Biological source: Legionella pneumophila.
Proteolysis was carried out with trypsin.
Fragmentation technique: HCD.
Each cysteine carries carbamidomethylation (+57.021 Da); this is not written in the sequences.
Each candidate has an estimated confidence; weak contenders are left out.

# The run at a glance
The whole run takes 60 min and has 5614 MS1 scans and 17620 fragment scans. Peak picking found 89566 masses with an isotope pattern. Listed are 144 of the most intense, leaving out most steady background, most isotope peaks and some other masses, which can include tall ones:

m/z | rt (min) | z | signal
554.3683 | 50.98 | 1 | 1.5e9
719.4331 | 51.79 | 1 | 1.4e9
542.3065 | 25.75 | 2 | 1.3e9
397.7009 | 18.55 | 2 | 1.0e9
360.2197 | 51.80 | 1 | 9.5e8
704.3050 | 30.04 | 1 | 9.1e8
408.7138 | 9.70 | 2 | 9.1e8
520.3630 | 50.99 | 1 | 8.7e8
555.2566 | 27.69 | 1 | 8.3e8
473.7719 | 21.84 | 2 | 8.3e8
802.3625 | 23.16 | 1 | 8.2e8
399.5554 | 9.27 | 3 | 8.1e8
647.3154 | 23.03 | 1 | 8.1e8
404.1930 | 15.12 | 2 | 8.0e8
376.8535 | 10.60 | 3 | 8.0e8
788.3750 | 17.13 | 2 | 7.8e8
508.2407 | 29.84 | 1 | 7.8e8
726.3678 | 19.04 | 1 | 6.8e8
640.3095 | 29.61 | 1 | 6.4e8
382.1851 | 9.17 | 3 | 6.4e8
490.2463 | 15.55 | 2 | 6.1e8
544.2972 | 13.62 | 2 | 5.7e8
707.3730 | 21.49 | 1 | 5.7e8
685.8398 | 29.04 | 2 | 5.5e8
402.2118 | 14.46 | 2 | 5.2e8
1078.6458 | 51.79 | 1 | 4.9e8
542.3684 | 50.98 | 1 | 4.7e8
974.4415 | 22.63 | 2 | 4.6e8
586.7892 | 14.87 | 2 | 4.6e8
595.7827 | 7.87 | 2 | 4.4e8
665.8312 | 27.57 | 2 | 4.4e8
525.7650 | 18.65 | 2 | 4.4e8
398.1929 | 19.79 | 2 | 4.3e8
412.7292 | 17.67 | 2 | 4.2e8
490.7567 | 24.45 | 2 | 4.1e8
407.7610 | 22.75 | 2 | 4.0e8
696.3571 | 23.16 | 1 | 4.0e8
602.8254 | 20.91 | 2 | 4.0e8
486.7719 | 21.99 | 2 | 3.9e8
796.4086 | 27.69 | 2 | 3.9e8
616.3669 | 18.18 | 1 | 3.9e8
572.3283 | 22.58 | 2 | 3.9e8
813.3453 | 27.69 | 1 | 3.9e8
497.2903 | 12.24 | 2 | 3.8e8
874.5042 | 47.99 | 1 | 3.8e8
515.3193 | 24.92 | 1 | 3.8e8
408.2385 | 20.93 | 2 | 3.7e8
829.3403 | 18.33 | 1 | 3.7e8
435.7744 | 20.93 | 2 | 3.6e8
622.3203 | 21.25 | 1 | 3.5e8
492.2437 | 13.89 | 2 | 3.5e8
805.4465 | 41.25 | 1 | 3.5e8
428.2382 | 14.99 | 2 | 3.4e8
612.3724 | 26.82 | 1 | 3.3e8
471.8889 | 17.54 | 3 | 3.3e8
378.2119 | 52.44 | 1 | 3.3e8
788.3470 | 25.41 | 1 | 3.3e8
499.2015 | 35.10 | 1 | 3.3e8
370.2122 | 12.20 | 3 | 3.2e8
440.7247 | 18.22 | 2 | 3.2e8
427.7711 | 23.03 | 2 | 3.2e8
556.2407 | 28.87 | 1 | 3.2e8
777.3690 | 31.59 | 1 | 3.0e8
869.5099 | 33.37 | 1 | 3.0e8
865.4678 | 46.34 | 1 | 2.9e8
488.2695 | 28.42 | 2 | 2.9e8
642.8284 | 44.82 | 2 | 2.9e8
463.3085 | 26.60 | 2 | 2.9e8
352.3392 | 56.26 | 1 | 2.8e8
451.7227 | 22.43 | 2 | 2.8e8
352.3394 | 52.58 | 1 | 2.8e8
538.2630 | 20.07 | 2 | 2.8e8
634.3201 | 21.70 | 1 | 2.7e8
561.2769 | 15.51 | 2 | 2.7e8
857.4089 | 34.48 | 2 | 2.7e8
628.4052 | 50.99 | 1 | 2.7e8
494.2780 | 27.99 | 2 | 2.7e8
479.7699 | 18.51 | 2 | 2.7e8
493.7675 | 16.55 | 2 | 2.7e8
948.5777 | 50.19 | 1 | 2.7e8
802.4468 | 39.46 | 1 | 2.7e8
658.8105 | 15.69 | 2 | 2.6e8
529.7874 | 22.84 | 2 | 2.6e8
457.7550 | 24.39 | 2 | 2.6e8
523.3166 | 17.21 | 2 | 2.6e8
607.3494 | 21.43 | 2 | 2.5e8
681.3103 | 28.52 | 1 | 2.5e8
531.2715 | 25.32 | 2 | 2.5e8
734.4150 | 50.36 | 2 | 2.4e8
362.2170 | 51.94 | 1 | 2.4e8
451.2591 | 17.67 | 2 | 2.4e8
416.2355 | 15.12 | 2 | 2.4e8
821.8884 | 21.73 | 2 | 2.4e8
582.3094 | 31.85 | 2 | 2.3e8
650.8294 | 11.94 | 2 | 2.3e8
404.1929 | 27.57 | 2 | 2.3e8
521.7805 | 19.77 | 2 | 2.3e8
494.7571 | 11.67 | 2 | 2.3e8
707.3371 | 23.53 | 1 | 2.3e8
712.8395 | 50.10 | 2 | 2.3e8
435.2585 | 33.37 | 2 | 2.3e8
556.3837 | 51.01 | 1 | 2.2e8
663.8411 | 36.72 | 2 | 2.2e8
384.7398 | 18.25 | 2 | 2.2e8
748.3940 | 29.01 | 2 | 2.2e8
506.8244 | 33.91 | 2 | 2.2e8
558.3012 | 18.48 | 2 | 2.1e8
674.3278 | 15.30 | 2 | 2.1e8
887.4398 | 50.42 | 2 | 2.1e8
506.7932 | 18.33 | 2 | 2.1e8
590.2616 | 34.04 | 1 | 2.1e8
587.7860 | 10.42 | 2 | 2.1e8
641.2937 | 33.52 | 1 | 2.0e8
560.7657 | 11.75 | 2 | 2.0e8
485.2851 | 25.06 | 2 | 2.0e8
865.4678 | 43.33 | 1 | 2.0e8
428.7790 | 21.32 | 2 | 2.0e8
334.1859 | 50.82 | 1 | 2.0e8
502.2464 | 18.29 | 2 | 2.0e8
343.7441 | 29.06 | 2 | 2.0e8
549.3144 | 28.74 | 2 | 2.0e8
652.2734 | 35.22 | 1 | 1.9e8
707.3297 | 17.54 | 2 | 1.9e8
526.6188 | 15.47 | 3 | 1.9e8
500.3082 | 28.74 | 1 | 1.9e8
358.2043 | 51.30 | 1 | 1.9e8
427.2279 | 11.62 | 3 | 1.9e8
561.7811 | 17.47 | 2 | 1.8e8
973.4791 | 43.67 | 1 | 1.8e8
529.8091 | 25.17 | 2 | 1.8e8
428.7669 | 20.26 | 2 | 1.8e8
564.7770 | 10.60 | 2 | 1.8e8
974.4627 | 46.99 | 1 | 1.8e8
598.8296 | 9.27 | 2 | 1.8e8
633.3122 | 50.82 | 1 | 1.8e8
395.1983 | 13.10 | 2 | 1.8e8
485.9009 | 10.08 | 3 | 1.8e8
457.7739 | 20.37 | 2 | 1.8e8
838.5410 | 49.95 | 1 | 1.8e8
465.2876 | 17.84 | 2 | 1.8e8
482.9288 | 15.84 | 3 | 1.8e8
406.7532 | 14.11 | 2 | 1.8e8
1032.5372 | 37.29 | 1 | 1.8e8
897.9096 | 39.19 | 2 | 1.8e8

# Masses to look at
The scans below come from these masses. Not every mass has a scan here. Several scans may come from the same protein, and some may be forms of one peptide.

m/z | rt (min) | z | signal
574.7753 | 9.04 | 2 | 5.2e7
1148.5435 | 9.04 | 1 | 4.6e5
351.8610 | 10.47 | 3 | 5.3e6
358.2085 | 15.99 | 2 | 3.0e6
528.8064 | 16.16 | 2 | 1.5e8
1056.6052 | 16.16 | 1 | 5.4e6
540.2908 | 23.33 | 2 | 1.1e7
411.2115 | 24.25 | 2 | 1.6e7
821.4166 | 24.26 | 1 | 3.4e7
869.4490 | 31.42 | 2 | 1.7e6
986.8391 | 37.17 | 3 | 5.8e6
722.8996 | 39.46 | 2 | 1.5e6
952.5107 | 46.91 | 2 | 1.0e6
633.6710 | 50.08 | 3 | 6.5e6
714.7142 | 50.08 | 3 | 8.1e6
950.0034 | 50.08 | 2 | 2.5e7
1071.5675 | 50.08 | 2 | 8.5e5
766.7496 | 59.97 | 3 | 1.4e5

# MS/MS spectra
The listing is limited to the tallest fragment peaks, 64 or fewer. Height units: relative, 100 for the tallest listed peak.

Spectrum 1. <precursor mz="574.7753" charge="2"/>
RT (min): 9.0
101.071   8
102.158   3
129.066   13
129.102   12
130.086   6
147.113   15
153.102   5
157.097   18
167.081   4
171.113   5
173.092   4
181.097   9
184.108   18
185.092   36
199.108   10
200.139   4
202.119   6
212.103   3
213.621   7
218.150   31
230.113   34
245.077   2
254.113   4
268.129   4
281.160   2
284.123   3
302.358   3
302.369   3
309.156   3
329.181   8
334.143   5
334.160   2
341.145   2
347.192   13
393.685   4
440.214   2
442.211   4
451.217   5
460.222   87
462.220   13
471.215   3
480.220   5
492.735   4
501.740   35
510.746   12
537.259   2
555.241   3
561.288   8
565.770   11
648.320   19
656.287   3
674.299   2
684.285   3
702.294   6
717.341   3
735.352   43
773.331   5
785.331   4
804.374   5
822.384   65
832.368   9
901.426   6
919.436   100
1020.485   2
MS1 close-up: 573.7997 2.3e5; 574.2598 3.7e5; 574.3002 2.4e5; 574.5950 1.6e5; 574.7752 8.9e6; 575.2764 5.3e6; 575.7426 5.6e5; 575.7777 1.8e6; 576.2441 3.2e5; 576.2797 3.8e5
Peptide: GATPSSSVDEAK (99%)
Peak identities: y9 919.436 | y9(2+) 460.222 | y8 822.384 | y7 735.352 | internal-PS 185.092 | y10-H2O(2+) 501.740 | b3 230.113 | y2 218.150 | y6 648.320 | internal-PS-CO 157.097 | y1 147.113 | y4 462.220 | b2 129.066 | y3 347.192 | y10(2+) 510.746 | y1-H2O 129.102 | prec-H2O(2+) 565.770 | internal-TP 199.108 | internal-TP-H2O 181.097 | y5 561.288 | a2 101.071 | y3-H2O 329.181 | y9-H2O 901.426 | y1-NH3 130.086 | a3 202.119 | internal-TP-CO 171.113 | y8-H2O 804.374 | y9-H2O(2+) 451.217 | internal-PS-H2O 167.081 | internal-AT 173.092 | y2-H2O 200.139 | b4-H2O 309.156 | b3-H2O 212.103 | y7-H2O 717.341 | y11-H2O(2+) 537.259 | y10 1020.485 | internal-DE 245.077

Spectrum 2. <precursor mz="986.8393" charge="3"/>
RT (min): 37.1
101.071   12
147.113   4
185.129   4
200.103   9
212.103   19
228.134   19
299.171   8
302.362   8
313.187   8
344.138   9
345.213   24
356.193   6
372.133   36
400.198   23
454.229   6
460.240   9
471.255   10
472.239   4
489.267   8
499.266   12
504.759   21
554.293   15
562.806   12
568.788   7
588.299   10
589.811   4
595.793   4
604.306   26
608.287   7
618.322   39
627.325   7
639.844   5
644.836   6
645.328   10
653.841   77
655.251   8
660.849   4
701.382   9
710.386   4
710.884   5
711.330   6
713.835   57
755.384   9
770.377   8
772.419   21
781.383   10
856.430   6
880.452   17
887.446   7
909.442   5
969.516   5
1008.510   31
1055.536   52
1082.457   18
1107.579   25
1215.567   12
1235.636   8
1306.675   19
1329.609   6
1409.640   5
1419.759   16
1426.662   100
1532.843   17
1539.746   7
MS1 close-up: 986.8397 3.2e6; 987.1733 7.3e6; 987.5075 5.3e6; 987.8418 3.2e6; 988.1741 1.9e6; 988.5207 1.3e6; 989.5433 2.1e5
Peptide: VDLTTHNVQVQALLPNCPADAIQDPTK (99%)
Peak identities: y13 1426.662 | b12(2+) 653.841 | y13(2+) 713.835 | y10 1055.536 | b11(2+) 618.322 | internal-PNC 372.133 | b9 1008.510 | b10 1107.579 | y3 345.213 | y7 772.419 | b9(2+) 504.759 | internal-VQ 228.134 | internal-PN 212.103 | b12 1306.675 | b8 880.452 | b14 1532.843 | b13 1419.759 | b10(2+) 554.293 | y11 1215.567 | imm. Q 101.071 | b12-NH3(2+) 645.328 | y5 588.299 | b7 781.383 | y6 701.382 | internal-QA 200.103 | y4 460.240 | b11 1235.636 | y14(2+) 770.377 | internal-VQA 299.171 | internal-QAL 313.187 | internal-PNCPAD 655.251 | y14 1539.746 | y11(2+) 608.287 | y8 887.446 | y12 1329.609 | b12-H2O(2+) 644.836 | internal-IQDP 454.229 | internal-QVQ 356.193 | y13-NH3 1409.640 | b13(2+) 13C 710.884 | b13(2+) 710.386 | internal-AL 185.129 | y1 147.113

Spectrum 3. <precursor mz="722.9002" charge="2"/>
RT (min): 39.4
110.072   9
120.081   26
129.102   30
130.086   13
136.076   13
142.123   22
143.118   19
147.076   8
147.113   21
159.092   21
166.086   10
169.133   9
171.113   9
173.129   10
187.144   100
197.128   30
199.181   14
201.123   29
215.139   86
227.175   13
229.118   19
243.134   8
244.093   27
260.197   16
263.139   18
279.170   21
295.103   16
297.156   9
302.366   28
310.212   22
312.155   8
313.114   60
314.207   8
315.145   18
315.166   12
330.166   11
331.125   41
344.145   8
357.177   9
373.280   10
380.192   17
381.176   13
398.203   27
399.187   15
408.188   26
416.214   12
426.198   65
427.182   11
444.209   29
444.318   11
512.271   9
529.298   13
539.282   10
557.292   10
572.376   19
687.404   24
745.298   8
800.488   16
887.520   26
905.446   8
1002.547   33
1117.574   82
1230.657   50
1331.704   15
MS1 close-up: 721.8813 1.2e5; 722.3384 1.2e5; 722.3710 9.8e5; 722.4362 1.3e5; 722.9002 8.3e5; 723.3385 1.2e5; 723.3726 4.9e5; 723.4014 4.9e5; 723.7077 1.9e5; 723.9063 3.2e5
Peptide: ITIDDSIDQALLK (99%)
Peak identities: a2 187.144 | b2 215.139 | y10 1117.574 | y11 1230.657 | y9 1002.547 | y1-H2O 129.102 | b2-H2O 197.128 | internal-SIDQ 444.209 | internal-SI 201.123 | internal-DQ 244.093 | y8 887.520 | y6 687.404 | b3-H2O 310.212 | y1 147.113 | internal-ID 229.118 | y5 572.376 | y2 260.197 | y7 800.488 | y12 1331.704 | internal-LL-CO 199.181 | internal-LL 227.175 | y1-NH3 130.086 | y4 444.318 | internal-TID 330.166 | internal-SI-CO 173.129 | y3 373.280 | internal-IDQ 357.177 | internal-IDD 344.145 | internal-TID-H2O 312.155

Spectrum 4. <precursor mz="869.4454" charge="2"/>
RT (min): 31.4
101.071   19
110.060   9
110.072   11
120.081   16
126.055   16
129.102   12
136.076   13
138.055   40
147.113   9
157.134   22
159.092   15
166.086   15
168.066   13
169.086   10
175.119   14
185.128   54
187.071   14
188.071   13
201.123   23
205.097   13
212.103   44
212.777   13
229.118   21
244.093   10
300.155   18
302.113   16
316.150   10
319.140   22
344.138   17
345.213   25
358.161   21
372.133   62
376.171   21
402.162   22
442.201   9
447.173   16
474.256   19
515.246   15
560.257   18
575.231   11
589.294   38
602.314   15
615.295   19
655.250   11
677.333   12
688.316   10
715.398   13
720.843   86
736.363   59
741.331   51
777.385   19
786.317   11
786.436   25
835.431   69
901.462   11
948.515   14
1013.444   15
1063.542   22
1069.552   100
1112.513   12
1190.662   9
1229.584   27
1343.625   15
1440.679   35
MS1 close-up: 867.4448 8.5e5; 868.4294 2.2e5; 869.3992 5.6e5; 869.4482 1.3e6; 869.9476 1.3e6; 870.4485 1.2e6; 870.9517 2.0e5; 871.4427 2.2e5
Peptide: ALLPNCPADAIQEPTK (99%)
Peak identities: y10 1069.552 | y13(2+) 720.843 | internal-PNC 372.133 | b2 185.128 | y13 1440.679 | y11 1229.584 | y3 345.213 | y7 786.436 | a2 157.134 | y14(2+) 777.385 | y4 474.256 | imm. Q 101.071 | y11(2+) 615.295 | internal-DAI 300.155 | y5 602.314 | y12 1343.625 | y6 715.398 | y1-H2O 129.102 | internal-PNCPAD 655.250 | y8 901.462 | y1 147.113

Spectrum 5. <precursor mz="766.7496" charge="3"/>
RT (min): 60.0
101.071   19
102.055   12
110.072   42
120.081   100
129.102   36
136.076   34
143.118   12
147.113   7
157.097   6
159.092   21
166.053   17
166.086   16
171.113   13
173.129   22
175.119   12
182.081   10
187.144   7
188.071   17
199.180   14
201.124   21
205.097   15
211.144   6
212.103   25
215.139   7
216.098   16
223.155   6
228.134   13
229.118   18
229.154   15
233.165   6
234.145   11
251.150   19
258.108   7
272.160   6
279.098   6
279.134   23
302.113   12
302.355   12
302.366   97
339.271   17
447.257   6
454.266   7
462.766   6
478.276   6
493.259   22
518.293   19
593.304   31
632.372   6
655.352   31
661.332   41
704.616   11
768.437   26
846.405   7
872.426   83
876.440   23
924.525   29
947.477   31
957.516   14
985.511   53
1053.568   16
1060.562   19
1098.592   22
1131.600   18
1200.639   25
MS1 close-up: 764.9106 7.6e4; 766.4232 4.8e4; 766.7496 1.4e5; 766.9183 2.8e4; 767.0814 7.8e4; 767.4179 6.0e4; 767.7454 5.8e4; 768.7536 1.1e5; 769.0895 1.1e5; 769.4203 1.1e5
Peptide: RVEEFPNILFEGVIHAVNSK (99%)
Peak identities: b2-NH3(2+) 120.081 | b7 872.426 | b8 985.511 | imm. H 110.072 | b5 661.332 | y1-H2O 129.102 | y6 655.352 | y9 924.525 | y7 768.437 | internal-PN 212.103 | y11 1200.639 | b8(2+) 493.259 | b9 1098.592 | internal-VE-CO 201.124 | y5 518.293 | internal-IH 251.150 | internal-VE 229.118 | y10 1053.568 | y3-NH3(2+) 166.086 | y17(2+) 957.516 | internal-NI 228.134 | internal-AV 171.113 | internal-AV-CO 143.118 | imm. E 102.055 | y2 234.145 | y1 147.113 | y4 447.257 | internal-GV 157.097 | internal-IH-CO 223.155 | y9(2+) 462.766

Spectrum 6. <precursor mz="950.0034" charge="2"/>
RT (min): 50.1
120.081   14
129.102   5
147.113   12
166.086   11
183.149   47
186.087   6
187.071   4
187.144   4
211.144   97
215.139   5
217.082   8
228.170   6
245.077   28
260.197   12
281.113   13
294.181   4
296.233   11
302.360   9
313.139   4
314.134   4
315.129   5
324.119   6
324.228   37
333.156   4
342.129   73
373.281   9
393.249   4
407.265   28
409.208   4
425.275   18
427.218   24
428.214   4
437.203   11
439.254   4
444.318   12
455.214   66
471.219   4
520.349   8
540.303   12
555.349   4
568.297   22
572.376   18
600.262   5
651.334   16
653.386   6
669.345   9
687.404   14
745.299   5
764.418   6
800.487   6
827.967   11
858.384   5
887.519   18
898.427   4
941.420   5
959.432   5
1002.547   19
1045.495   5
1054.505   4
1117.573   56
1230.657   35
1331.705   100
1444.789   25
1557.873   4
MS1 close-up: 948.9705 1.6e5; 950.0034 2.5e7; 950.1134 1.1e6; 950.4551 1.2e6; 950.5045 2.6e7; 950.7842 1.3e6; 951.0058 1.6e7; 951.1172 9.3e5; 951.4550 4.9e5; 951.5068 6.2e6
Relative to scan 3, this peptide measures about 454.21 Da heavier. Recurring here: scan 3's y5, y6, y7, y8, y9, y10, y11 and y12. Moved by the same mass: that scan's b2 to 669.345 (b6 here).
Peptide: DEPLITIDDSIDQALLK (99%)
Peak identities: y12 1331.705 | internal-PL 211.144 | b3 342.129 | b4 455.214 | y10 1117.573 | internal-PL-CO 183.149 | internal-PLI 324.228 | y11 1230.657 | b2 245.077 | y13 1444.789 | a4 427.218 | b5 568.297 | y9 1002.547 | y5 572.376 | y8 887.519 | internal-PLIT 425.275 | b6-H2O 651.334 | y6 687.404 | y1 147.113 | y2 260.197 | y4 444.318 | a5 540.303 | y15(2+) 827.967 | b4-H2O 437.203 | b6 669.345 | y3 373.281 | a2 217.082 | y7 800.487 | internal-PLITID 653.386 | b3-H2O 324.119 | b7-H2O 764.418 | internal-DQA 315.129 | internal-IT 215.139 | y1-H2O 129.102 | internal-IDQA 428.214 | y5-NH3 555.349 | y14 1557.873 | a3 314.134 | internal-IT-CO 187.144

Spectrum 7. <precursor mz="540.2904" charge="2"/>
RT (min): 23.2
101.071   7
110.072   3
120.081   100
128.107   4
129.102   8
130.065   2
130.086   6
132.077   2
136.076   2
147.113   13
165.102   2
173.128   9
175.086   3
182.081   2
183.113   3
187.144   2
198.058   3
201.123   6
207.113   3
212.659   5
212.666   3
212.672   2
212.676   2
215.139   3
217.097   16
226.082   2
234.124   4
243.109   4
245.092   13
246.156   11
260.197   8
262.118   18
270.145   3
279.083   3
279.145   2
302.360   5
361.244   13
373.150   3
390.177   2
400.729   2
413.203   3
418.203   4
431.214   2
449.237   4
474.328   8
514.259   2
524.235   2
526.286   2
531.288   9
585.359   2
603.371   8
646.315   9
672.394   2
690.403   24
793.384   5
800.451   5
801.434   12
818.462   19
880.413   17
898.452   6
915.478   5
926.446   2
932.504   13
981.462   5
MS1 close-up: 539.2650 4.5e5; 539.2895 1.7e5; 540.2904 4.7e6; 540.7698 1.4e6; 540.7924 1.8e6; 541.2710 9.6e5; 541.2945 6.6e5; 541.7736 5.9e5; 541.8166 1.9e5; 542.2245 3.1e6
Peptide: FNQSELTLK (99%)
Peak identities: imm. F 120.081 | y6 690.403 | y7 818.462 | b2 262.118 | b2-NH3 245.092 | y1 147.113 | y3 361.244 | y8 932.504 | y7-NH3 801.434 | prec-H2O(2+) 531.288 | y4 474.328 | y5 603.371 | y2 260.197 | y1-H2O 129.102 | imm. Q 101.071 | y1-NH3 130.086 | y8-NH3 915.478 | y7-H2O 800.451 | internal-NQ 243.109 | a2 234.124 | internal-LT 215.139 | b3-NH3 373.150 | b3 390.177 | y7-H2O(2+) 400.729 | y5-H2O 585.359 | internal-LT-CO 187.144 | internal-SELT 431.214 | y6-H2O 672.394

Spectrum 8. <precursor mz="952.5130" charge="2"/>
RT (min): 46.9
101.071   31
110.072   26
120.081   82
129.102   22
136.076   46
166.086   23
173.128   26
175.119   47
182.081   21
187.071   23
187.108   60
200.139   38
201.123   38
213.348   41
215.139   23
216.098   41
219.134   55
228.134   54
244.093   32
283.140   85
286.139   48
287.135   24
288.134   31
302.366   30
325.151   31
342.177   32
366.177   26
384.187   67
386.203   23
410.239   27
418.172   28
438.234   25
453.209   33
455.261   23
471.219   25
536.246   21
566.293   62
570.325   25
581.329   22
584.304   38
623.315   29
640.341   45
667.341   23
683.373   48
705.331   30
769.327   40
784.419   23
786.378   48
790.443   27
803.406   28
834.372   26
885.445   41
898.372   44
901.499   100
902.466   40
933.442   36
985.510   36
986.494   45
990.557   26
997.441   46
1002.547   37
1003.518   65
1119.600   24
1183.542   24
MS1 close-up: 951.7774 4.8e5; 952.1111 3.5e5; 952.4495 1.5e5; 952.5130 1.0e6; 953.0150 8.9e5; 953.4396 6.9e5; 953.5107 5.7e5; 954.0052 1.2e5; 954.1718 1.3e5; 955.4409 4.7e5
Peptide: QVNLGQYVTPGQTSIVSL (90%)
Peak identities: y9 901.499 | internal-PGQ 283.140 | internal-TPGQ 384.187 | b9 1003.518 | y2 219.134 | b2 228.134 | b7-NH3 786.378 | imm. Y 136.076 | b6 640.341 | b9-NH3 986.494 | b8-NH3 885.445 | b8 902.466 | a2 200.139 | y2-H2O 201.123 | internal-PGQTSI 584.304 | y10 1002.547 | b9-H2O 985.510 | b3 342.177 | a1 101.071 | b3-NH3 325.151 | b6-NH3 623.315 | b7 803.406 | b4-NH3 438.234 | internal-PGQTS 471.219 | internal-GQT 287.135 | b4 455.261

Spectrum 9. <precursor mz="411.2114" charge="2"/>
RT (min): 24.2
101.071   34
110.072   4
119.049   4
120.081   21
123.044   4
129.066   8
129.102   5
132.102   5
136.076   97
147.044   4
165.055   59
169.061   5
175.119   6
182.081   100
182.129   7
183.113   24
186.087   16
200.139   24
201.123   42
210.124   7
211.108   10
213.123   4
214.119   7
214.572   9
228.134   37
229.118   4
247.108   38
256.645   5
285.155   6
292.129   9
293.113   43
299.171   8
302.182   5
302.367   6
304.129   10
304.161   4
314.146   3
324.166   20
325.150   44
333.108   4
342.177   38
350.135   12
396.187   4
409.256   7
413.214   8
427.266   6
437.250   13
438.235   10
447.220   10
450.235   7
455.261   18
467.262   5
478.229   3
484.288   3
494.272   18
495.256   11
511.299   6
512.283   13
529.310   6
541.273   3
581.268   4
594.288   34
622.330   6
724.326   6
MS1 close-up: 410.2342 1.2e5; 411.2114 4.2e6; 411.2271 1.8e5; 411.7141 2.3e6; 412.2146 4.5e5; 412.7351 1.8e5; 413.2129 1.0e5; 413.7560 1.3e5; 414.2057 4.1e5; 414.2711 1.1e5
Relative to scan 8, this peptide measures about 1082.60 Da lighter. Shared peaks include that scan's b2, b3 and b4.
Peptide: QVNLGQY (99%)
Peak identities: y1 182.081 | imm. Y 136.076 | b3-NH3 325.150 | y2-NH3 293.113 | b3 342.177 | b2 228.134 | y5 594.288 | a1 101.071 | a2 200.139 | b3-H2O 324.166 | b5-H2O 494.272 | b4 455.261 | internal-GQ 186.087 | b5 512.283 | b4-H2O 437.250 | y3-NH3 350.135 | b5-NH3 495.256 | b2-NH3 211.108 | b4-NH3 438.235 | y2-H2O 292.129 | internal-NLGQ 413.214 | internal-LGQ 299.171 | b2-H2O 210.124 | internal-VN 214.119 | internal-NLG 285.155 | b6-H2O 622.330 | a4 427.266 | a5 484.288

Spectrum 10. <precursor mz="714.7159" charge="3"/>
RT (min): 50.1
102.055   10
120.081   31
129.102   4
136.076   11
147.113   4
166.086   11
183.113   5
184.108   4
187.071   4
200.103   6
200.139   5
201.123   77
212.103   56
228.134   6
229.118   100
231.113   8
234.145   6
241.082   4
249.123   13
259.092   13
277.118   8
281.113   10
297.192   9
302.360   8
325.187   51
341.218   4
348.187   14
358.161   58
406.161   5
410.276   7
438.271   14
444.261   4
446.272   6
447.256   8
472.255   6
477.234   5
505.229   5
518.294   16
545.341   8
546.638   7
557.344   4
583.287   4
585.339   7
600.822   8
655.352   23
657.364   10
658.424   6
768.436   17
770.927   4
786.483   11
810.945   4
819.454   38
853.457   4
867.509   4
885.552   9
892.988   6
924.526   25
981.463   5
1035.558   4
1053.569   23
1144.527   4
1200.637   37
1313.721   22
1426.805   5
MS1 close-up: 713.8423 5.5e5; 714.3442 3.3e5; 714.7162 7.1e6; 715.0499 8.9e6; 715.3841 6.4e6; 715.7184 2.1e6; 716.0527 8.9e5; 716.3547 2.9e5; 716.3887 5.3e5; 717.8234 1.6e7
Relative to scan 5, the neutral mass is about 156.10 Da lighter. The peaks in common include that scan's y2, y4, y5, y6, y7, y9, y10 and y11. Moved by the same mass: that scan's b5 to 505.229 (b4 here).
Peptide: VEEFPNILFEGVIHAVNSK (99%)
Peak identities: b2 229.118 | a2 201.123 | b3 358.161 | internal-PN 212.103 | internal-PNI 325.187 | y15(2+) 819.454 | y11 1200.637 | imm. F 120.081 | y9 924.526 | y6 655.352 | y10 1053.569 | y12 1313.721 | y7 768.436 | y5 518.294 | y3 348.187 | internal-PNIL 438.271 | internal-EE 259.092 | internal-EF-CO 249.123 | y3-NH3(2+) 166.086 | y12(2+) 657.364 | imm. E 102.055 | y4 447.256 | internal-EF 277.118 | y11(2+) 600.822 | internal-PNILF 585.339 | y2 234.145 | internal-FPNI 472.255 | y16(2+) 892.988 | internal-NI 228.134 | a4 477.234 | internal-EEF 406.161 | internal-NI-CO 200.139 | b4 505.229 | y13 1426.805 | internal-NIL 341.218 | internal-PN-CO 184.108 | y10-H2O 1035.558 | y14(2+) 770.927 | y1 147.113 | internal-EG 187.071 | y8 867.509 | y15-NH3(2+) 810.945 | internal-EE-H2O 241.082 | y1-H2O 129.102

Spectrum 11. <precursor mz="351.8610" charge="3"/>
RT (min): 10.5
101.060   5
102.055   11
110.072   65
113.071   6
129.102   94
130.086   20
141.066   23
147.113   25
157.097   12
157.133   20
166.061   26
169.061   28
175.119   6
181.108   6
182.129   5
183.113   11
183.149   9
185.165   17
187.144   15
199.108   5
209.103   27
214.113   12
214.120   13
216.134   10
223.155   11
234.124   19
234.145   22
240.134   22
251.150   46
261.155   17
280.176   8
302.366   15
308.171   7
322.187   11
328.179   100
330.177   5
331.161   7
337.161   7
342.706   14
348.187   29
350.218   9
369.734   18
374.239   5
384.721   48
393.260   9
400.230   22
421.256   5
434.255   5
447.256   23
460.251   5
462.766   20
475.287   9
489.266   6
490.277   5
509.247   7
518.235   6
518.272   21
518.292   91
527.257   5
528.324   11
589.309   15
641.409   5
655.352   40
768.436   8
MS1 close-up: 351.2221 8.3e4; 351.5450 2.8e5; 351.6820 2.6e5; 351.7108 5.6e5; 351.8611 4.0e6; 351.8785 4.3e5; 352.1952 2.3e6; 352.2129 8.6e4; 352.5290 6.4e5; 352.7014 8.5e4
Compared with scan 10, the neutral mass is about 1088.56 Da lighter. Recurring here: that scan's y1, y2, y3, y4, y5, y6 and y7.
Peptide: EGVIHAVNSK (99%)
Peak identities: y6(2+) 328.179 | y1-H2O 129.102 | y5 518.292 | imm. H 110.072 | y7(2+) 384.721 | internal-IH 251.150 | y6 655.352 | y3 348.187 | b2-H2O 169.061 | internal-HA 209.103 | y1 147.113 | y4 447.256 | y2 234.145 | b5-H2O 518.272 | y9(2+) 462.766 | y1-NH3 130.086 | b6-H2O 589.309 | internal-VN 214.120 | internal-GV 157.097 | internal-IHA 322.187 | internal-IH-CO 223.155 | a1 102.055 | y2-H2O 216.134 | internal-VIH 350.218 | y7 768.436 | internal-HAV 308.171 | y3-NH3 331.161 | internal-HA-CO 181.108 | y8(2+) 434.255 | internal-VIHA 421.256 | y3-H2O 330.177

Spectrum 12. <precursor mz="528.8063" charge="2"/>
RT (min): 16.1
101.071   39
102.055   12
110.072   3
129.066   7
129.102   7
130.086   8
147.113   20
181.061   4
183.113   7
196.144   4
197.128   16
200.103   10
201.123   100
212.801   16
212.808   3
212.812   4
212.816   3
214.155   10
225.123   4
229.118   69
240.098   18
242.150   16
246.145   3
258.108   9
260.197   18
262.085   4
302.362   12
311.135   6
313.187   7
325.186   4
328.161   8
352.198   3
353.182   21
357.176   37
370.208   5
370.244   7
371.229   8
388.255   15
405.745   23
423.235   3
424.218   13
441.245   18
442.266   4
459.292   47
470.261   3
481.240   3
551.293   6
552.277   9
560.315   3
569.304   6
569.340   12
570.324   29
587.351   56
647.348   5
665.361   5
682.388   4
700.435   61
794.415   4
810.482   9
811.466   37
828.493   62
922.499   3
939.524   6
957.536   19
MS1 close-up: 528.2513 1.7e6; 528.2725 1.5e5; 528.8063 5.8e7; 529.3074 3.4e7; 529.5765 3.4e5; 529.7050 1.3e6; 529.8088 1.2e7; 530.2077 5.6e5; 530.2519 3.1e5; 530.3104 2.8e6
Peptide: VEQIQAQIK (99%)
Peak identities: a2 201.123 | b2 229.118 | y7 828.493 | y6 700.435 | y5 587.351 | y4 459.292 | imm. Q 101.071 | y7-NH3 811.466 | b3 357.176 | y5-NH3 570.324 | y1 147.113 | y8 957.536 | internal-EQ-H2O 240.098 | y2 260.197 | internal-QIQA 441.245 | internal-QI 242.150 | y3 388.255 | imm. E 102.055 | internal-QA 200.103 | internal-QI-CO 214.155 | internal-EQ 258.108 | y1-NH3 130.086 | y3-NH3 371.229 | internal-QAQ 328.161 | y3-H2O 370.244 | internal-IQA 313.187 | y1-H2O 129.102 | y8-H2O 939.524 | internal-QIQ 370.208 | y4-NH3 442.266 | b4 470.261

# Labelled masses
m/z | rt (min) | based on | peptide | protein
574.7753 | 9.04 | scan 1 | GATPSSSVDEAK | Efflux RND transporter periplasmic adaptor subunit (A0AAN5PQV9)
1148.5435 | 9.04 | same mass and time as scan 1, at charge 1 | GATPSSSVDEAK | Efflux RND transporter periplasmic adaptor subunit (A0AAN5PQV9)
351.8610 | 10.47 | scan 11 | EGVIHAVNSK | Efflux RND transporter periplasmic adaptor subunit (A0AAN5PQV9)
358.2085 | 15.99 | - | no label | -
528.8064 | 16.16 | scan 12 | VEQIQAQIK | Efflux RND transporter periplasmic adaptor subunit (A0AAN5PQV9)
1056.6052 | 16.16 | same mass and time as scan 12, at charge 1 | VEQIQAQIK | Efflux RND transporter periplasmic adaptor subunit (A0AAN5PQV9)
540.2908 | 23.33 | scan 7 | FNQSELTLK | Efflux RND transporter periplasmic adaptor subunit (A0AAN5PQV9)
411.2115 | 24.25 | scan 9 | QVNLGQY | Efflux RND transporter periplasmic adaptor subunit (A0AAN5PQV9)
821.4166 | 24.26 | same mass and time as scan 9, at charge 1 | QVNLGQY | Efflux RND transporter periplasmic adaptor subunit (A0AAN5PQV9)
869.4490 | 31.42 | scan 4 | ALLPNCPADAIQEPTK | a variant or close relative of Efflux RND transporter periplasmic adaptor subunit (A0AAN5PQV9)
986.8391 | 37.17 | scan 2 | VDLTTHNVQVQALLPNCPADAIQDPTK | Efflux RND transporter periplasmic adaptor subunit (A0AAN5PQV9)
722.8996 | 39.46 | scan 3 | ITIDDSIDQALLK | Efflux RND transporter periplasmic adaptor subunit (A0AAN5PQV9)
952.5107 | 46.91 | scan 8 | QVNLGQYVTPGQTSIVSL | Efflux RND transporter periplasmic adaptor subunit (A0AAN5PQV9)
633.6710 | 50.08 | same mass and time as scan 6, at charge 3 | DEPLITIDDSIDQALLK | Efflux RND transporter periplasmic adaptor subunit (A0AAN5PQV9)
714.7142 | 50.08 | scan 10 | VEEFPNILFEGVIHAVNSK | Efflux RND transporter periplasmic adaptor subunit (A0AAN5PQV9)
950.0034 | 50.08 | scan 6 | DEPLITIDDSIDQALLK | Efflux RND transporter periplasmic adaptor subunit (A0AAN5PQV9)
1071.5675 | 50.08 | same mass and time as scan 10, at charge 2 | VEEFPNILFEGVIHAVNSK | Efflux RND transporter periplasmic adaptor subunit (A0AAN5PQV9)
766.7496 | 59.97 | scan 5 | RVEEFPNILFEGVIHAVNSK | Efflux RND transporter periplasmic adaptor subunit (A0AAN5PQV9)

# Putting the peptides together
- Scans 1, 2, 3, 4, 5, 6, 7, 8, 9, 10, 11 and 12: 12 peptides of Efflux RND transporter periplasmic adaptor subunit (JBK99_12765, A0AAN5PQV9) or of its close relatives.